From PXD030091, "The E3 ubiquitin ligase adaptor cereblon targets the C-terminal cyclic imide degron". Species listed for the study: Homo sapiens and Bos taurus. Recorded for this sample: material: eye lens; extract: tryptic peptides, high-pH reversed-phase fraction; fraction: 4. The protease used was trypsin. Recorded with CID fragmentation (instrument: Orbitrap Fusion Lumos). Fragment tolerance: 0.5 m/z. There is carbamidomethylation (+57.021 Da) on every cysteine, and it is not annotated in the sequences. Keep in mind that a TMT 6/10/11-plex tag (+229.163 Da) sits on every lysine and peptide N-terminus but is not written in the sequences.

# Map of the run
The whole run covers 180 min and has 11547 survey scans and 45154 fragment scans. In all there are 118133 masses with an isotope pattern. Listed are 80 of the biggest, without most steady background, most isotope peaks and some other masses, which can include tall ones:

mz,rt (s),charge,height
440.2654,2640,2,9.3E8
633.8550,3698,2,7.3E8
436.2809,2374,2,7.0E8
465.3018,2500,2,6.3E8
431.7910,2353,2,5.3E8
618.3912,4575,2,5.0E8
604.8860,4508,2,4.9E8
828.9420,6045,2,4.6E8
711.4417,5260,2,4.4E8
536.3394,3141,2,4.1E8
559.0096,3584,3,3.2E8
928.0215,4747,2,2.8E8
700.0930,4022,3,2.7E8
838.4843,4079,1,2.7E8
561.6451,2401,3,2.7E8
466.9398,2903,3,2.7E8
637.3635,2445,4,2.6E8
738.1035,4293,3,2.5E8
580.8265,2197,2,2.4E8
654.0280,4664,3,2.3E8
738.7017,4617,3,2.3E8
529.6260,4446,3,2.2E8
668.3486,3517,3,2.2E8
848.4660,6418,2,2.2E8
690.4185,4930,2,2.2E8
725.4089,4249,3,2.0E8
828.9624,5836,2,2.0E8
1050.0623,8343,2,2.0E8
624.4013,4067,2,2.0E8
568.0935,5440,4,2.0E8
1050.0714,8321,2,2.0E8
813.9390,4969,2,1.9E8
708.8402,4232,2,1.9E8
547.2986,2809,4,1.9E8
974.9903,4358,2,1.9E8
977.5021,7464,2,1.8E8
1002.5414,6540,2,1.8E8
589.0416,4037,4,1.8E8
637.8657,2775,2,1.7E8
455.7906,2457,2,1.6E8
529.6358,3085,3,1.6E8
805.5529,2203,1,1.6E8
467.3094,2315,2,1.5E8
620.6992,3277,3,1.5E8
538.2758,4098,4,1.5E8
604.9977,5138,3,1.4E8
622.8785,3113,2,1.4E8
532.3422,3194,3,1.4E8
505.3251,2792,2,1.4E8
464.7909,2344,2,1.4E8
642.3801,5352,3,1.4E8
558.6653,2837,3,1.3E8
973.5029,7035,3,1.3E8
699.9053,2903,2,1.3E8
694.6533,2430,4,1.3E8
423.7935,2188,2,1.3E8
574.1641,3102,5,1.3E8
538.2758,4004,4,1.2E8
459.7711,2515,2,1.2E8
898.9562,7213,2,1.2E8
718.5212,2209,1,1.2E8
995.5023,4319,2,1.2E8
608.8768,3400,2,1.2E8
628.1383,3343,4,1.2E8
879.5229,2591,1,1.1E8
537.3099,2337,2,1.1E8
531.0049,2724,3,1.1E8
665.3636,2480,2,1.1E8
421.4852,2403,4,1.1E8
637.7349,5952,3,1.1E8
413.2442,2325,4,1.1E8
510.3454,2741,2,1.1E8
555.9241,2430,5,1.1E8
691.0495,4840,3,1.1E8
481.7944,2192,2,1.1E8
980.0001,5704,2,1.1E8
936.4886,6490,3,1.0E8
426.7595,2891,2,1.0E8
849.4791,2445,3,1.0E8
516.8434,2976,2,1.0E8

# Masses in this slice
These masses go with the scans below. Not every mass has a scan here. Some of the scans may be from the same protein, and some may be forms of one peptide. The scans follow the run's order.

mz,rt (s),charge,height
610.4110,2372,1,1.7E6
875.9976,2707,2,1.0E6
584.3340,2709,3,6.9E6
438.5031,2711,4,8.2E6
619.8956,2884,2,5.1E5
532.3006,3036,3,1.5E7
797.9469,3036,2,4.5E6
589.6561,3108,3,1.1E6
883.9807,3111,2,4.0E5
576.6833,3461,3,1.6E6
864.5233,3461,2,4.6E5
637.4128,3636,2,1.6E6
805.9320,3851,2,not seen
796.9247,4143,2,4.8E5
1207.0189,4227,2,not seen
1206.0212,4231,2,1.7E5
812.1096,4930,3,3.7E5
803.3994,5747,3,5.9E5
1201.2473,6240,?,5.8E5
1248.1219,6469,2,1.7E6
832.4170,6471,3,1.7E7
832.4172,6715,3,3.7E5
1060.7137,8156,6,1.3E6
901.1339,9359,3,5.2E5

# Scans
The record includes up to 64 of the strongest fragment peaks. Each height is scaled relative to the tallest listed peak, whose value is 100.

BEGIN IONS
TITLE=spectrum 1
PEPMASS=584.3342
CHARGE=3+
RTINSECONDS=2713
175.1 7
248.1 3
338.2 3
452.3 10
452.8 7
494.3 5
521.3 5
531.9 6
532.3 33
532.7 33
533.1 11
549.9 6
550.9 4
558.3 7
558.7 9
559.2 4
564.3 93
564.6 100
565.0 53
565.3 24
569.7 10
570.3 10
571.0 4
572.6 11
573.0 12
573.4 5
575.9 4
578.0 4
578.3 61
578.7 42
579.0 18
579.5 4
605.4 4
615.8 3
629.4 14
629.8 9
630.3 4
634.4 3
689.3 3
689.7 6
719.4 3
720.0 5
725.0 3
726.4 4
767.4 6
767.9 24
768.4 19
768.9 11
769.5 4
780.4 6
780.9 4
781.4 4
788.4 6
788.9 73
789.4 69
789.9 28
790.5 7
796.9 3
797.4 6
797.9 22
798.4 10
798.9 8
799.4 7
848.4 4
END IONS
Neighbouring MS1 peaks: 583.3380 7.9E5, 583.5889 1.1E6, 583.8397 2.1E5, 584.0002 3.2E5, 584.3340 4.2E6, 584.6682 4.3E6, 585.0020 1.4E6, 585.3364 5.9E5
Peak annotations:
y1 175.1
b5++ 452.3
y3 494.3
b2 521.3
b7++ 564.6
p-H2O+++ 578.3
y4-H2O 605.4
y9++ 615.8
b8++ 629.4
b3 634.4
b10++ 788.9
y6 848.4
Best hit: QYLLRPQEYRR
Match confidence: 98%

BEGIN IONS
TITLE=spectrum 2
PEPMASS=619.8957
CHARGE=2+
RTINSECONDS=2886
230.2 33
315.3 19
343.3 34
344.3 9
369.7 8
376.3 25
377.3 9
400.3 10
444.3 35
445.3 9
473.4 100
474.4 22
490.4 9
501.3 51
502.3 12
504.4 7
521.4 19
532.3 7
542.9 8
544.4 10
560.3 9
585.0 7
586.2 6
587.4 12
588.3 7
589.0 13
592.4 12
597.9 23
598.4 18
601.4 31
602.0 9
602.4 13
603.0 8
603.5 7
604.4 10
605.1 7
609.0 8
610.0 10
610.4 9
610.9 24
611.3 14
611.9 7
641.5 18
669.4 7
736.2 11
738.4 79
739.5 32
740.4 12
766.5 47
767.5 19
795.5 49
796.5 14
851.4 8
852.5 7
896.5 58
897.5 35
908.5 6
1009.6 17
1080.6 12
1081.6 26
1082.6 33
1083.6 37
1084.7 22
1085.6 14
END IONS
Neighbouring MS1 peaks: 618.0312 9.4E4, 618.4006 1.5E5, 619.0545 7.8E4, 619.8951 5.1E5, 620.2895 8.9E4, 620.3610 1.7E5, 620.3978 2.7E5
Peak annotations:
a1 315.3
b1 343.3
y5++ 369.7
y1 376.3
y1 M+1 377.3
b2 444.3
b2 M+1 445.3
y2 or a3 473.4
b3 501.3
b3 M+1 502.3
y3 544.4
b4 598.4
p-H2O++ 610.9
y4 641.5
y5 738.4
y5 M+1 739.5
b6 766.5
b6 M+1 767.5
y6 795.5
y6 M+1 796.5
y7 896.5
y7 M+1 897.5
Best hit: LTGPPAPK
Match confidence: 99%

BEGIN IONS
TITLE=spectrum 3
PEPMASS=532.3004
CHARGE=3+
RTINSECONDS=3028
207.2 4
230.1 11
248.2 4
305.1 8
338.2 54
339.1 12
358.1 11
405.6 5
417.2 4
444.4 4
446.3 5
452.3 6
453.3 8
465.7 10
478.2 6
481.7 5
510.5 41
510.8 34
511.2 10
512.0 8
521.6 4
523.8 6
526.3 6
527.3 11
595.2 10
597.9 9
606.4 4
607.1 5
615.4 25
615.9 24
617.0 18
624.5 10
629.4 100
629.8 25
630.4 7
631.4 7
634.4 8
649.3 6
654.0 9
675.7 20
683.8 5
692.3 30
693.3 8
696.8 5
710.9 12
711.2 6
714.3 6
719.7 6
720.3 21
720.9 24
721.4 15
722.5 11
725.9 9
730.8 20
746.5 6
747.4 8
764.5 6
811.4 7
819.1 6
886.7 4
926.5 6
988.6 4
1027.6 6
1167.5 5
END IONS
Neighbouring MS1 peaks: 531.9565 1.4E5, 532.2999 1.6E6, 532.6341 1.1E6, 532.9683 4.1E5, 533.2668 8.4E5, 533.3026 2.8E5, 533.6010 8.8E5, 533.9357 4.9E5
Compared with scan 1, the neutral mass is about 156.10 Da lighter. The peaks in common include that scan's b3, b5++ and b8++. Shifted by that mass, divided by the ion's charge: that scan's b10++ to 710.9 (b9++ here), y3 to 338.2 (y2 here), y6 to 692.3 (y5 here).
Peak annotations:
y2 338.2
b1 358.1
b5++ 452.3
y4 595.2
a3 606.4
b8++ 629.4
b3 634.4
y5 692.3
y5 M+1 693.3
b9++ 710.9
b4 747.4
Best hit: QYLLRPQEYR
Match confidence: 99%

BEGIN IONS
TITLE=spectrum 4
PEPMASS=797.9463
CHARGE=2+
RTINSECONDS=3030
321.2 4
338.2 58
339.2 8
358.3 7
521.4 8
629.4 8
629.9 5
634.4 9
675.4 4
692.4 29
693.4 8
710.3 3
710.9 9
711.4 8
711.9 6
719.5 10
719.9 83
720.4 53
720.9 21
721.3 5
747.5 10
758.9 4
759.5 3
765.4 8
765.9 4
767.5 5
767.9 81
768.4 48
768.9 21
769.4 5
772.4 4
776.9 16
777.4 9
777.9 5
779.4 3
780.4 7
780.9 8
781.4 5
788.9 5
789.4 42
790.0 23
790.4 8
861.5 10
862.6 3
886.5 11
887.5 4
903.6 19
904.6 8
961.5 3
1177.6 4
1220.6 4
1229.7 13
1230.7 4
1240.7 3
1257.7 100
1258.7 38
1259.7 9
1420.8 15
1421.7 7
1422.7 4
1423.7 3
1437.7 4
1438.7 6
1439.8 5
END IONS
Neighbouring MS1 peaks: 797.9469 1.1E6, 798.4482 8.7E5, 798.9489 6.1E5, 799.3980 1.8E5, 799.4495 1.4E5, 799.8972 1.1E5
Same neutral mass as scan 3, in a different charge state and at about the same time. The peaks in common include scan 3's b1, b3, b4, b8++, b9++, y2 and y5.
Peak annotations:
y2-NH3 321.2
y2 338.2
b1 358.3
b2 521.4
b8++ 629.4
b3 634.4
y5-NH3 675.4
y5 692.4
y5 M+1 693.4
b9++ 710.9
a4 719.5
b4 747.5
p-H2O++ 788.9
b5-NH3 886.5
b5-NH3 M+1 887.5
b5 903.6
b5 M+1 904.6
y7 961.5
y9-NH3 1220.6
a8 1229.7
b8-NH3 1240.7
b8 1257.7
b8 M+1 1258.7
b9 1420.8
b9 M+1 1421.7
Best hit: QYLLRPQEYR
Match confidence: 99%

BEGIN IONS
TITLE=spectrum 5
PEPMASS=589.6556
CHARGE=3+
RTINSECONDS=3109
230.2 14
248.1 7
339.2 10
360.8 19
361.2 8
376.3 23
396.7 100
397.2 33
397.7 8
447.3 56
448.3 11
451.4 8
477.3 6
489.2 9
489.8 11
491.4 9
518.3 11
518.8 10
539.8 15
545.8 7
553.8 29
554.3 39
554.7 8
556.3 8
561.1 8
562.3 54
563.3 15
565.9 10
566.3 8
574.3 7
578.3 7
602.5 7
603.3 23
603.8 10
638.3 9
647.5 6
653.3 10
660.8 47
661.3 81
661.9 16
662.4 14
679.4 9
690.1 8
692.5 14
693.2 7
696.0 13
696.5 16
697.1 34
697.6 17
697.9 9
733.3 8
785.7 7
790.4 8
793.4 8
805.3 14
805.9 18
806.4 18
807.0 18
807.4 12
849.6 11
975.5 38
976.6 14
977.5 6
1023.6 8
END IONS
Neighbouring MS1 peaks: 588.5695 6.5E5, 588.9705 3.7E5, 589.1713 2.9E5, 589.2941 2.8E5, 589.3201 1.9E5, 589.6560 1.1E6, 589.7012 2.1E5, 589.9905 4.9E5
Peak annotations:
b3++ 339.2
y1 376.3
b4++ 396.7
y2 447.3
y2 M+1 448.3
b5++ 489.8
b6++ 518.3
y8++ 545.8
b7++ 554.3
y3 562.3
y3 M+1 563.3
b8++ 603.3
b9++ 660.8
y4 661.3
b10++ 696.5
y7 975.5
y7 M+1 976.6
Best hit: RYQDWGAVDAK
Match confidence: 99%

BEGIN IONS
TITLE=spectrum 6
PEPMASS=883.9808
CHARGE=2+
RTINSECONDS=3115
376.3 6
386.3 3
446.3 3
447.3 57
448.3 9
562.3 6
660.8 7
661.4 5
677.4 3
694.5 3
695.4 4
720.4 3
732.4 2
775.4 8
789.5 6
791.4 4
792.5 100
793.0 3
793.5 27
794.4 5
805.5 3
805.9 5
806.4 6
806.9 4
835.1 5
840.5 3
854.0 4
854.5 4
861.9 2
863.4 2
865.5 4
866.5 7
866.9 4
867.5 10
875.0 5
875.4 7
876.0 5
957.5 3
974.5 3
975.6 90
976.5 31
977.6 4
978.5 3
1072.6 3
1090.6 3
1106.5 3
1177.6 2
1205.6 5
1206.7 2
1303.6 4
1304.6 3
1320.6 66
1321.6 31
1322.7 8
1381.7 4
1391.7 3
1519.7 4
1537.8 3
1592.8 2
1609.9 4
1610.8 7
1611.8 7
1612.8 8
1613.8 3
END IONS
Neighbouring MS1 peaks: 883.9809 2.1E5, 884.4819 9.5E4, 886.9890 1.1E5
The same neutral mass as scan 5, in a different charge state and at about the same time. Recurring here: that scan's y1, y2, y3, y4 and y7.
Peak annotations:
y1 376.3
b1 386.3
y2 447.3
y2 M+1 448.3
y3 562.3
y4 661.4
b3 677.4
y5 732.4
b4-NH3 775.4
y6 789.5
b4 792.5
p-H2O++ 875.0
y7-H2O 957.5
y7 975.6
y7 M+1 976.5
b5 978.5
y8-H2O 1072.6
y8 1090.6
b7 1106.5
a8 1177.6
b8 1205.6
b8 M+1 1206.7
b9-NH3 1303.6
b9-NH3 M+1 1304.6
b9 1320.6
b9 M+1 1321.6
y10 1381.7
b10 1391.7
Best hit: RYQDWGAVDAK
Match confidence: 99%

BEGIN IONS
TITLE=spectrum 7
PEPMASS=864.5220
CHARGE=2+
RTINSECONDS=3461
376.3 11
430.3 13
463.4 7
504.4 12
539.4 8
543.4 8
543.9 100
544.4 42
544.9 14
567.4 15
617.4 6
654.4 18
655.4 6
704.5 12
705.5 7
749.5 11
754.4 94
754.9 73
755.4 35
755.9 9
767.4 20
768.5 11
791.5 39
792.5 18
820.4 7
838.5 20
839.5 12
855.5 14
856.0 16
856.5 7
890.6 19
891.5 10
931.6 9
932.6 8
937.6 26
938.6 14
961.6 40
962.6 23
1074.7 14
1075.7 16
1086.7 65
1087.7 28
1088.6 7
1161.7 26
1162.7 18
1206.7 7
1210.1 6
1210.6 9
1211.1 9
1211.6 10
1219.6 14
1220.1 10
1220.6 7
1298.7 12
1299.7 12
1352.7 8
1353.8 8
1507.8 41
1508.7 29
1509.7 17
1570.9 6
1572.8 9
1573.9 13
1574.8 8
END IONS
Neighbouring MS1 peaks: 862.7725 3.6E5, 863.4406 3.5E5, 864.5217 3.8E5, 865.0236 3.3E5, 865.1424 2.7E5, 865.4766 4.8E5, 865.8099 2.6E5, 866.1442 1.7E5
Peak annotations:
y1 376.3
b2 430.3
y2 504.4
a3 539.4
b3 567.4
y3 617.4
b4 654.4
b4 M+1 655.4
y4 704.5
y4 M+1 705.5
b5-H2O 749.5
b5 767.4
b5 M+1 768.5
y5 791.5
y5 M+1 792.5
b6-H2O 820.4
b6 838.5
b6 M+1 839.5
p-H2O++ 855.5
y6 890.6
y6 M+1 891.5
b7 937.6
b7 M+1 938.6
y7 961.6
y7 M+1 962.6
y8 1074.7
y9 1161.7
y9 M+1 1162.7
b10-H2O 1206.7
y10 1298.7
y10 M+1 1299.7
b11 1352.7
b11 M+1 1353.8
Best hit: SLHSIAVSSIQK
Match confidence: 99%

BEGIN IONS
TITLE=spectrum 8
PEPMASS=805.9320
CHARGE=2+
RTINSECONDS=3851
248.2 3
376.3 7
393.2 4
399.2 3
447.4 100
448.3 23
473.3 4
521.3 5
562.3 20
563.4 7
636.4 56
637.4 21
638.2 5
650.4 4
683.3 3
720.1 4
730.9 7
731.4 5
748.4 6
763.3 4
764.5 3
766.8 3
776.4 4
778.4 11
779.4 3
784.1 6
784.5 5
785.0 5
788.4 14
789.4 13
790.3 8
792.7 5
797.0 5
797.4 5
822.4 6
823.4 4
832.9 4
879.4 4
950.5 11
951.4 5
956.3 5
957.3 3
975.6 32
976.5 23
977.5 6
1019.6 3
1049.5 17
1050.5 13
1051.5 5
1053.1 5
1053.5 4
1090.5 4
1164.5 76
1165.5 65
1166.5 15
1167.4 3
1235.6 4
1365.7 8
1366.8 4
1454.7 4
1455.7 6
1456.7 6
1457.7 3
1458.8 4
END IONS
Relative to scan 5, the neutral mass is about 156.10 Da lighter. Recurring here: scan 5's y1, y2, y3 and y7.
Peak annotations:
y1 376.3
b1 393.2
y2 447.4
y2 M+1 448.3
b2 521.3
y3 562.3
y3 M+1 563.4
b3 636.4
b3 M+1 637.4
p-H2O++ 797.0
b4 822.4
b4 M+1 823.4
b5 879.4
b6 950.5
b6 M+1 951.4
y7 975.6
y7 M+1 976.5
b7 1049.5
b7 M+1 1050.5
y8 1090.5
b8 1164.5
b8 M+1 1165.5
b9 1235.6
Best hit: YQDWGAVDAK
Match confidence: 99%

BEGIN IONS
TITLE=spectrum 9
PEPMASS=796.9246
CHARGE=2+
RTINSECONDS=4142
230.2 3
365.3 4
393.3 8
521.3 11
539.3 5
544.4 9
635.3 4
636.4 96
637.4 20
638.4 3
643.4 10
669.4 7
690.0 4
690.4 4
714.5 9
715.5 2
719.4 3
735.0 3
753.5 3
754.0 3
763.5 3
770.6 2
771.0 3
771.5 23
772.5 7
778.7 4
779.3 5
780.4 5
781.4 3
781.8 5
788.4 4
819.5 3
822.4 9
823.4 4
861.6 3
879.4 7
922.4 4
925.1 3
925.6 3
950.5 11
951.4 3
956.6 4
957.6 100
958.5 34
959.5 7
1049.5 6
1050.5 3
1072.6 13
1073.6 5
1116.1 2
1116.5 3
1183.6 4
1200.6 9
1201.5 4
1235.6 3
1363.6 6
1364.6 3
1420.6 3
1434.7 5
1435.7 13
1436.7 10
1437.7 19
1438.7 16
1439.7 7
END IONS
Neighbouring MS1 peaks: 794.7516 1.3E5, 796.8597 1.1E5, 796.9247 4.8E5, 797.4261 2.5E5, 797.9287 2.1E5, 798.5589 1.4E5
Against scan 8, this peptide measures about 18.01 Da lighter. Recurring here: that scan's b1, b2, b3, b4, b5, b6 and b7. Moved by the same mass: scan 8's y3 to 544.4, y7 to 957.6, y8 to 1072.6.
Peak annotations:
a1 365.3
b1 393.3
b2 521.3
y3 544.4
b3 636.4
b3 M+1 637.4
y4 643.4
y5 714.5
y5 M+1 715.5
y6-H2O 753.5
y6 771.5
y6 M+1 772.5
b4 822.4
b4 M+1 823.4
b5-H2O 861.6
b5 879.4
b6 950.5
b6 M+1 951.4
y7 957.6
y7 M+1 958.5
b7 1049.5
b7 M+1 1050.5
y8 1072.6
y8 M+1 1073.6
y9-NH3 1183.6
y9 1200.6
y9 M+1 1201.5
Best hit: YQDWGAVD[Dehydrated]AK
Match confidence: 90%

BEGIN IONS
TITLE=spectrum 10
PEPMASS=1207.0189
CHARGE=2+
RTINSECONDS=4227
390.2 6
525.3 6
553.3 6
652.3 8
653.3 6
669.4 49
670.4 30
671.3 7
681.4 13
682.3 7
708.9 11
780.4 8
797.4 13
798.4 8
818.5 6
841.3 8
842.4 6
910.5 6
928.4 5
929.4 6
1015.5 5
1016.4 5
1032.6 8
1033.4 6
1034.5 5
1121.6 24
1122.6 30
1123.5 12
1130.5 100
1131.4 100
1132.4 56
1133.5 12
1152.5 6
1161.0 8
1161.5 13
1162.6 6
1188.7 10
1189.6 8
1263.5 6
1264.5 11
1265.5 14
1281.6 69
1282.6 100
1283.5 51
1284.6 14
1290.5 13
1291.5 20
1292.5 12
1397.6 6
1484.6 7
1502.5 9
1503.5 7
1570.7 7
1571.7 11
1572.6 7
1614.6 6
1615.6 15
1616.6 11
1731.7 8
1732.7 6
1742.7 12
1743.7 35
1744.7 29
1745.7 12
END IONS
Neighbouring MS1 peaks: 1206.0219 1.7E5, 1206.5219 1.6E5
Peak annotations:
b1 390.2
a2 525.3
b2 553.3
y5-NH3 652.3
y5 669.4
b3 681.4
b3 M+1 682.3
y6-NH3 780.4
y6 797.4
y6 M+1 798.4
b4 841.3
b5 928.4
b6 1015.5
y9 1122.6
y9 M+1 1123.5
b7 1130.5
y10-H2O 1264.5
y10-NH3 1265.5
y10 1282.6
y10 M+1 1283.5
b8 1290.5
y11 1397.6
b10 1502.5
b10 M+1 1503.5
y13 1571.7
y13 M+1 1572.6
b11 1615.6
b11 M+1 1616.6
y14 1731.7
y14 M+1 1732.7
b12 1743.7
b12 M+1 1744.7
Best hit: CYQCSSDCPN[Deamidated]LQPYFSR selected as M+1
Match confidence: 90%

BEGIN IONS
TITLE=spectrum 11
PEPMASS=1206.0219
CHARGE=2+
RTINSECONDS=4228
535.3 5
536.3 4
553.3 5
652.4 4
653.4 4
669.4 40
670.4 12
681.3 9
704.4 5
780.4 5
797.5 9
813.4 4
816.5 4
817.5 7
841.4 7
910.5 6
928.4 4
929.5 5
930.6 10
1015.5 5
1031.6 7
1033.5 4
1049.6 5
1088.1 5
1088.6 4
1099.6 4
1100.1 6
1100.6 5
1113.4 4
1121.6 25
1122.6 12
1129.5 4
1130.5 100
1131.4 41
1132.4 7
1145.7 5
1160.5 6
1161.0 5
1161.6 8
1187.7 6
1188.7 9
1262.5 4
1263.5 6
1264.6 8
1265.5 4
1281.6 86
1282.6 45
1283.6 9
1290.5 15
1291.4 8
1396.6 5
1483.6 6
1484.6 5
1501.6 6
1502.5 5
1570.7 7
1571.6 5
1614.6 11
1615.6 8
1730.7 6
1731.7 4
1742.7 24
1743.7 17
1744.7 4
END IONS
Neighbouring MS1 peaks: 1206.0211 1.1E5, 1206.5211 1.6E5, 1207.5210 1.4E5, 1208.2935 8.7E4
Peak annotations:
b2-H2O 535.3
b2 553.3
y5-NH3 652.4
y5 669.4
y5 M+1 670.4
b3 681.3
y6-NH3 780.4
y6 797.5
a4 813.4
b4 841.4
b5 928.4
b6 1015.5
b7-NH3 1113.4
y9 1121.6
y9 M+1 1122.6
b7 1130.5
b7 M+1 1131.4
a8 1262.5
y10-H2O 1263.5
y10-NH3 1264.6
y10-NH3 M+1 1265.5
y10 1281.6
y10 M+1 1282.6
b8 1290.5
b8 M+1 1291.4
y11 1396.6
b10 1501.6
b10 M+1 1502.5
y13 1570.7
y13 M+1 1571.6
b11 1614.6
b11 M+1 1615.6
y14 1730.7
y14 M+1 1731.7
b12 1742.7
b12 M+1 1743.7
Best hit: CYQCSSDCPNLQPYFSR
Match confidence: 99%

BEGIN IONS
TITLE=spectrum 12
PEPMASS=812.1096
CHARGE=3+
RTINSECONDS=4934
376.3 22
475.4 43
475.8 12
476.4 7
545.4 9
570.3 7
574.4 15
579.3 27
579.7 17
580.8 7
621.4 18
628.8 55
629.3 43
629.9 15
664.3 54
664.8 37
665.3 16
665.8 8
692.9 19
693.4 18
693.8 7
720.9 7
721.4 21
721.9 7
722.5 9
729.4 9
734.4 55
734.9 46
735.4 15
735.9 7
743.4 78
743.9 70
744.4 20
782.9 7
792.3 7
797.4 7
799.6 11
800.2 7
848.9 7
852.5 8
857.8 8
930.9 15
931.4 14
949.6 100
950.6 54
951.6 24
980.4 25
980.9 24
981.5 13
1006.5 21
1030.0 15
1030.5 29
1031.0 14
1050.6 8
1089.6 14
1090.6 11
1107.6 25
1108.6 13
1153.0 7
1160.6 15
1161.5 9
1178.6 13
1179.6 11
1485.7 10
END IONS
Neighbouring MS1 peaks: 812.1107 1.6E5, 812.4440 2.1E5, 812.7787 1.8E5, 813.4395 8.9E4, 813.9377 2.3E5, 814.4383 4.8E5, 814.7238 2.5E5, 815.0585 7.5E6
Peak annotations:
y1 376.3
y2 475.4
y3 574.4
b8++ 579.3
b9++ 628.8
b10++ 664.3
b11++ 692.9
y4 721.4
b12-H2O++ 734.4
b12++ 743.4
b13-H2O++ 782.9
y5 852.5
b15++ 930.9
y6 949.6
y6 M+1 950.6
b16++ 980.4
y16++ 1006.5
b17++ 1030.5
y7 1050.6
y8-H2O 1089.6
y8 1107.6
y8 M+1 1108.6
y9-H2O 1160.6
y9-H2O M+1 1161.5
y9 1178.6
y9 M+1 1179.6
b12 1485.7
Best hit: GHVFEETQVAGTPMFVVK
Match confidence: 99%

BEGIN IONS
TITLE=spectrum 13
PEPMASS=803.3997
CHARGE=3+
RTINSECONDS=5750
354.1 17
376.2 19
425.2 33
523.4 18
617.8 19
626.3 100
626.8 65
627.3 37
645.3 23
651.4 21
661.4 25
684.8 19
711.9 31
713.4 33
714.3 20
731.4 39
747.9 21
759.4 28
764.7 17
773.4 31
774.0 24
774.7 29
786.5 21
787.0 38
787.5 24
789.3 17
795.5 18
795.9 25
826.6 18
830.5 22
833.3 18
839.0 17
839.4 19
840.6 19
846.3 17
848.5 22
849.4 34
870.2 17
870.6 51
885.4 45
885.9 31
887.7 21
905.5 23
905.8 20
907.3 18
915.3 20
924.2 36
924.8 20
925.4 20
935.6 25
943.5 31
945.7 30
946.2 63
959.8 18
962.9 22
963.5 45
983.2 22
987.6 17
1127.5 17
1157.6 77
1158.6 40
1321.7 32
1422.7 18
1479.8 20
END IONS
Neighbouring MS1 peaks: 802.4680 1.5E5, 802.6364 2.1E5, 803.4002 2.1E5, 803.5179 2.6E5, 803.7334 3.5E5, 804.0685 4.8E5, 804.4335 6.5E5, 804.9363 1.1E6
Peak annotations:
y9++ 626.3
b5 713.4
b5 M+1 714.3
b6 826.6
y13-H2O++ 839.4
y13++ 848.5
b9 1157.6
b9 M+1 1158.6
Best hit: GLIAELSEDCPCIQDRFR
Match confidence: 60%

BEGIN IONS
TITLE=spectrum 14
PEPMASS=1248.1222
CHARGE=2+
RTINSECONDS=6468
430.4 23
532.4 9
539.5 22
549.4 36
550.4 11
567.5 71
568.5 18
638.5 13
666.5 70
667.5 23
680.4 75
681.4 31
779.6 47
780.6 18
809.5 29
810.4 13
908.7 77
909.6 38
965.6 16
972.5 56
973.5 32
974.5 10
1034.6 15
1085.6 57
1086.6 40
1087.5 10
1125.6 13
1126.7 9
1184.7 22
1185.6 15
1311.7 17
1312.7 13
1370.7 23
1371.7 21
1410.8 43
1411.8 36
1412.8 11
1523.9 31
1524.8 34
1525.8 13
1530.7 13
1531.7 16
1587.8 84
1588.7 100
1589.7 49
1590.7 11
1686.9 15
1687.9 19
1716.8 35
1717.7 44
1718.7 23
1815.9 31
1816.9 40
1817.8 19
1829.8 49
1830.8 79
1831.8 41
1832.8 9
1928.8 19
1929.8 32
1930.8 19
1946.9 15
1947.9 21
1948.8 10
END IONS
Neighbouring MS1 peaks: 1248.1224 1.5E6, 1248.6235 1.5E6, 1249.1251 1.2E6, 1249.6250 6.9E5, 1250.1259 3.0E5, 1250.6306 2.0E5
Peak annotations:
b2 430.4
y4-NH3 532.4
a3 539.5
y4 549.4
y4 M+1 550.4
b3 567.5
b3 M+1 568.5
a4 638.5
b4 666.5
b4 M+1 667.5
y5 680.4
y5 M+1 681.4
b5 779.6
b5 M+1 780.6
y6 809.5
y6 M+1 810.4
b6 908.7
b6 M+1 909.6
b7 965.6
y7 972.5
y7 M+1 973.5
y8 1085.6
y8 M+1 1086.6
b8 1125.6
b8 M+1 1126.7
y9 1184.7
y9 M+1 1185.6
b9 1311.7
b9 M+1 1312.7
y10 1370.7
y10 M+1 1371.7
b10 1410.8
b10 M+1 1411.8
b11 1523.9
b11 M+1 1524.8
y11 1530.7
y12 1587.8
y12 M+1 1588.7
b12 1686.9
b12 M+1 1687.9
y13 1716.8
y13 M+1 1717.7
b13 1815.9
b13 M+1 1816.9
y14 1829.8
Best hit: SLHVLEGCWVLYEMPNYR
Match confidence: 99%

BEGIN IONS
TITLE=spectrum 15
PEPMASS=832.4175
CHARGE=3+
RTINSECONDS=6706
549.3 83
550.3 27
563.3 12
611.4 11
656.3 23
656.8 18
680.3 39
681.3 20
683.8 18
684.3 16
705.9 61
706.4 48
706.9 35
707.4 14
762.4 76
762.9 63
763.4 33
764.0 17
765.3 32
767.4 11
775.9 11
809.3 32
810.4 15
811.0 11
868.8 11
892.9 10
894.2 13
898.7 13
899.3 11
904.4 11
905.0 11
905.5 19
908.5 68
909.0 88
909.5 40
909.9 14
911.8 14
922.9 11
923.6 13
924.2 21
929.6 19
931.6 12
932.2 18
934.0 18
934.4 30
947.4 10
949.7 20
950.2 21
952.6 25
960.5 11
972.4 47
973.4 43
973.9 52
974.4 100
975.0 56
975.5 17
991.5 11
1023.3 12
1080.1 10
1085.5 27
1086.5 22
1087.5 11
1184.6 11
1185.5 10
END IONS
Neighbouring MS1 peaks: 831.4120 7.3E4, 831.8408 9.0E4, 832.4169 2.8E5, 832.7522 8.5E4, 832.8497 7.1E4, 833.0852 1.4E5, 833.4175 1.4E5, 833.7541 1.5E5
Same neutral mass as scan 14, at another charge, but 4 min later. Recurring here: that scan's y4, y5, y6, y7, y8 and y9.
Peak annotations:
y4 549.3
y4 M+1 550.3
b8++ 563.3
b9++ 656.3
y5 680.3
y5 M+1 681.3
b10++ 705.9
b11++ 762.4
y6 809.3
y6 M+1 810.4
b13++ 909.0
y7 972.4
b14++ 974.4
y8 1085.5
y8 M+1 1086.5
y9 1184.6
y9 M+1 1185.5
Best hit: SLHVLEGCWVLYEMPNYR
Match confidence: 90%

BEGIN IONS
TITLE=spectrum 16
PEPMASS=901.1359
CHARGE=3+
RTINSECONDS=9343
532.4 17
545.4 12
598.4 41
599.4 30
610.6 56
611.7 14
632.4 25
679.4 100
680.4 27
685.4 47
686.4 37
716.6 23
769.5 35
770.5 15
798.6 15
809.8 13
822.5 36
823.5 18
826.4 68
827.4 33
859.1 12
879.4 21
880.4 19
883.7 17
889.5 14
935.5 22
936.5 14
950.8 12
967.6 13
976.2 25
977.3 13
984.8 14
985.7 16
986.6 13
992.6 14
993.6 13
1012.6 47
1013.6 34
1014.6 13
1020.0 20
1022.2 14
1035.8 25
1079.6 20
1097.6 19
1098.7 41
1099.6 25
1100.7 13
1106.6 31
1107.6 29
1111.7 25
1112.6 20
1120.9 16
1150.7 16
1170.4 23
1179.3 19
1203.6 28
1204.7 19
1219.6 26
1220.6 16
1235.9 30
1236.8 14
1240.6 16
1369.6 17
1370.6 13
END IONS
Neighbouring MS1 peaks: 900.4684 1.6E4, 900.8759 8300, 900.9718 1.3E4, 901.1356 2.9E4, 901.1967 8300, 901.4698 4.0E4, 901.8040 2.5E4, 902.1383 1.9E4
Peak annotations:
y5 545.4
y6 632.4
y12++ 685.4
y7 769.5
y7 M+1 770.5
y14++ 798.6
b5 822.5
b5 M+1 823.5
b6 935.5
b6 M+1 936.5
b7 992.6
y9 1012.6
y9 M+1 1013.6
b16++ 1035.8
b8 1106.6
y10 1111.7
y10 M+1 1112.6
y20++ 1150.7
b19++ 1179.3
b9 1219.6
b9 M+1 1220.6
b20++ 1235.9
y11 1240.6
y12 1369.6
y12 M+1 1370.6
Best hit: GDWSFLGNILEEVNEHSTVIGR
Match confidence: 90%

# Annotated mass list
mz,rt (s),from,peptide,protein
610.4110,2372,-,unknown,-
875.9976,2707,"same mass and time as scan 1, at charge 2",QYLLRPQEYRR,CRYGC
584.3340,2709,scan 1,QYLLRPQEYRR,CRYGC
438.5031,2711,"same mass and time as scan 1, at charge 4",QYLLRPQEYRR,CRYGC
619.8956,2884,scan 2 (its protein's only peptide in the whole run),LTGPPAPK,PGP (rests on one peptide)
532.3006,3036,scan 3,QYLLRPQEYR,CRYGC
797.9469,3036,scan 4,QYLLRPQEYR,CRYGC
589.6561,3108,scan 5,RYQDWGAVDAK,CRYGC
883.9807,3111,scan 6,RYQDWGAVDAK,CRYGC
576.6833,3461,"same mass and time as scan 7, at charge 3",SLHSIAVSSIQK,GJA8
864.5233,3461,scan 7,SLHSIAVSSIQK,GJA8
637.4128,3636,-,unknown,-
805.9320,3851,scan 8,YQDWGAVDAK,CRYGC
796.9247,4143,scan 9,YQDWGAVD[Dehydrated]AK,CRYGC
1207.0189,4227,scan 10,CYQCSSDCPN[Deamidated]LQPYFSR selected as M+1,CRYGC
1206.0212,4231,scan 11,CYQCSSDCPNLQPYFSR,CRYGC
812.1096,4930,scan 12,GHVFEETQVAGTPMFVVK,EEF2
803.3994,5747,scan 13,GLIAELSEDCPCIQDRFR (uncertain),"CRYGC, if the peptide is right"
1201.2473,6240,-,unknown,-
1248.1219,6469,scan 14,SLHVLEGCWVLYEMPNYR,CRYGC (or a close relative)
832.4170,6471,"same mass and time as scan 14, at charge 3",SLHVLEGCWVLYEMPNYR,CRYGC (or a close relative)
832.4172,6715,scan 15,SLHVLEGCWVLYEMPNYR,CRYGC (or a close relative)
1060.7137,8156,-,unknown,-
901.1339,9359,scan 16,GDWSFLGNILEEVNEHSTVIGR,GJA8

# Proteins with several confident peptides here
- Scans 1, 3, 4, 5, 6, 8, 9, 10, 11, 14 and 15: 6 peptides of Gamma-crystallin C (CRYGC, Q28088). These scans cover residues 16-32, 123-140 and 143-163 of its 174 residues. 1 of the peptides could also come from a close relative. Scan 13 may belong here too.
- Scans 7 and 16: 2 peptides of Gap junction alpha-8 protein (GJA8, P48165, Homo sapiens). These scans cover residues 2-23 and 251-262 of its 433 residues.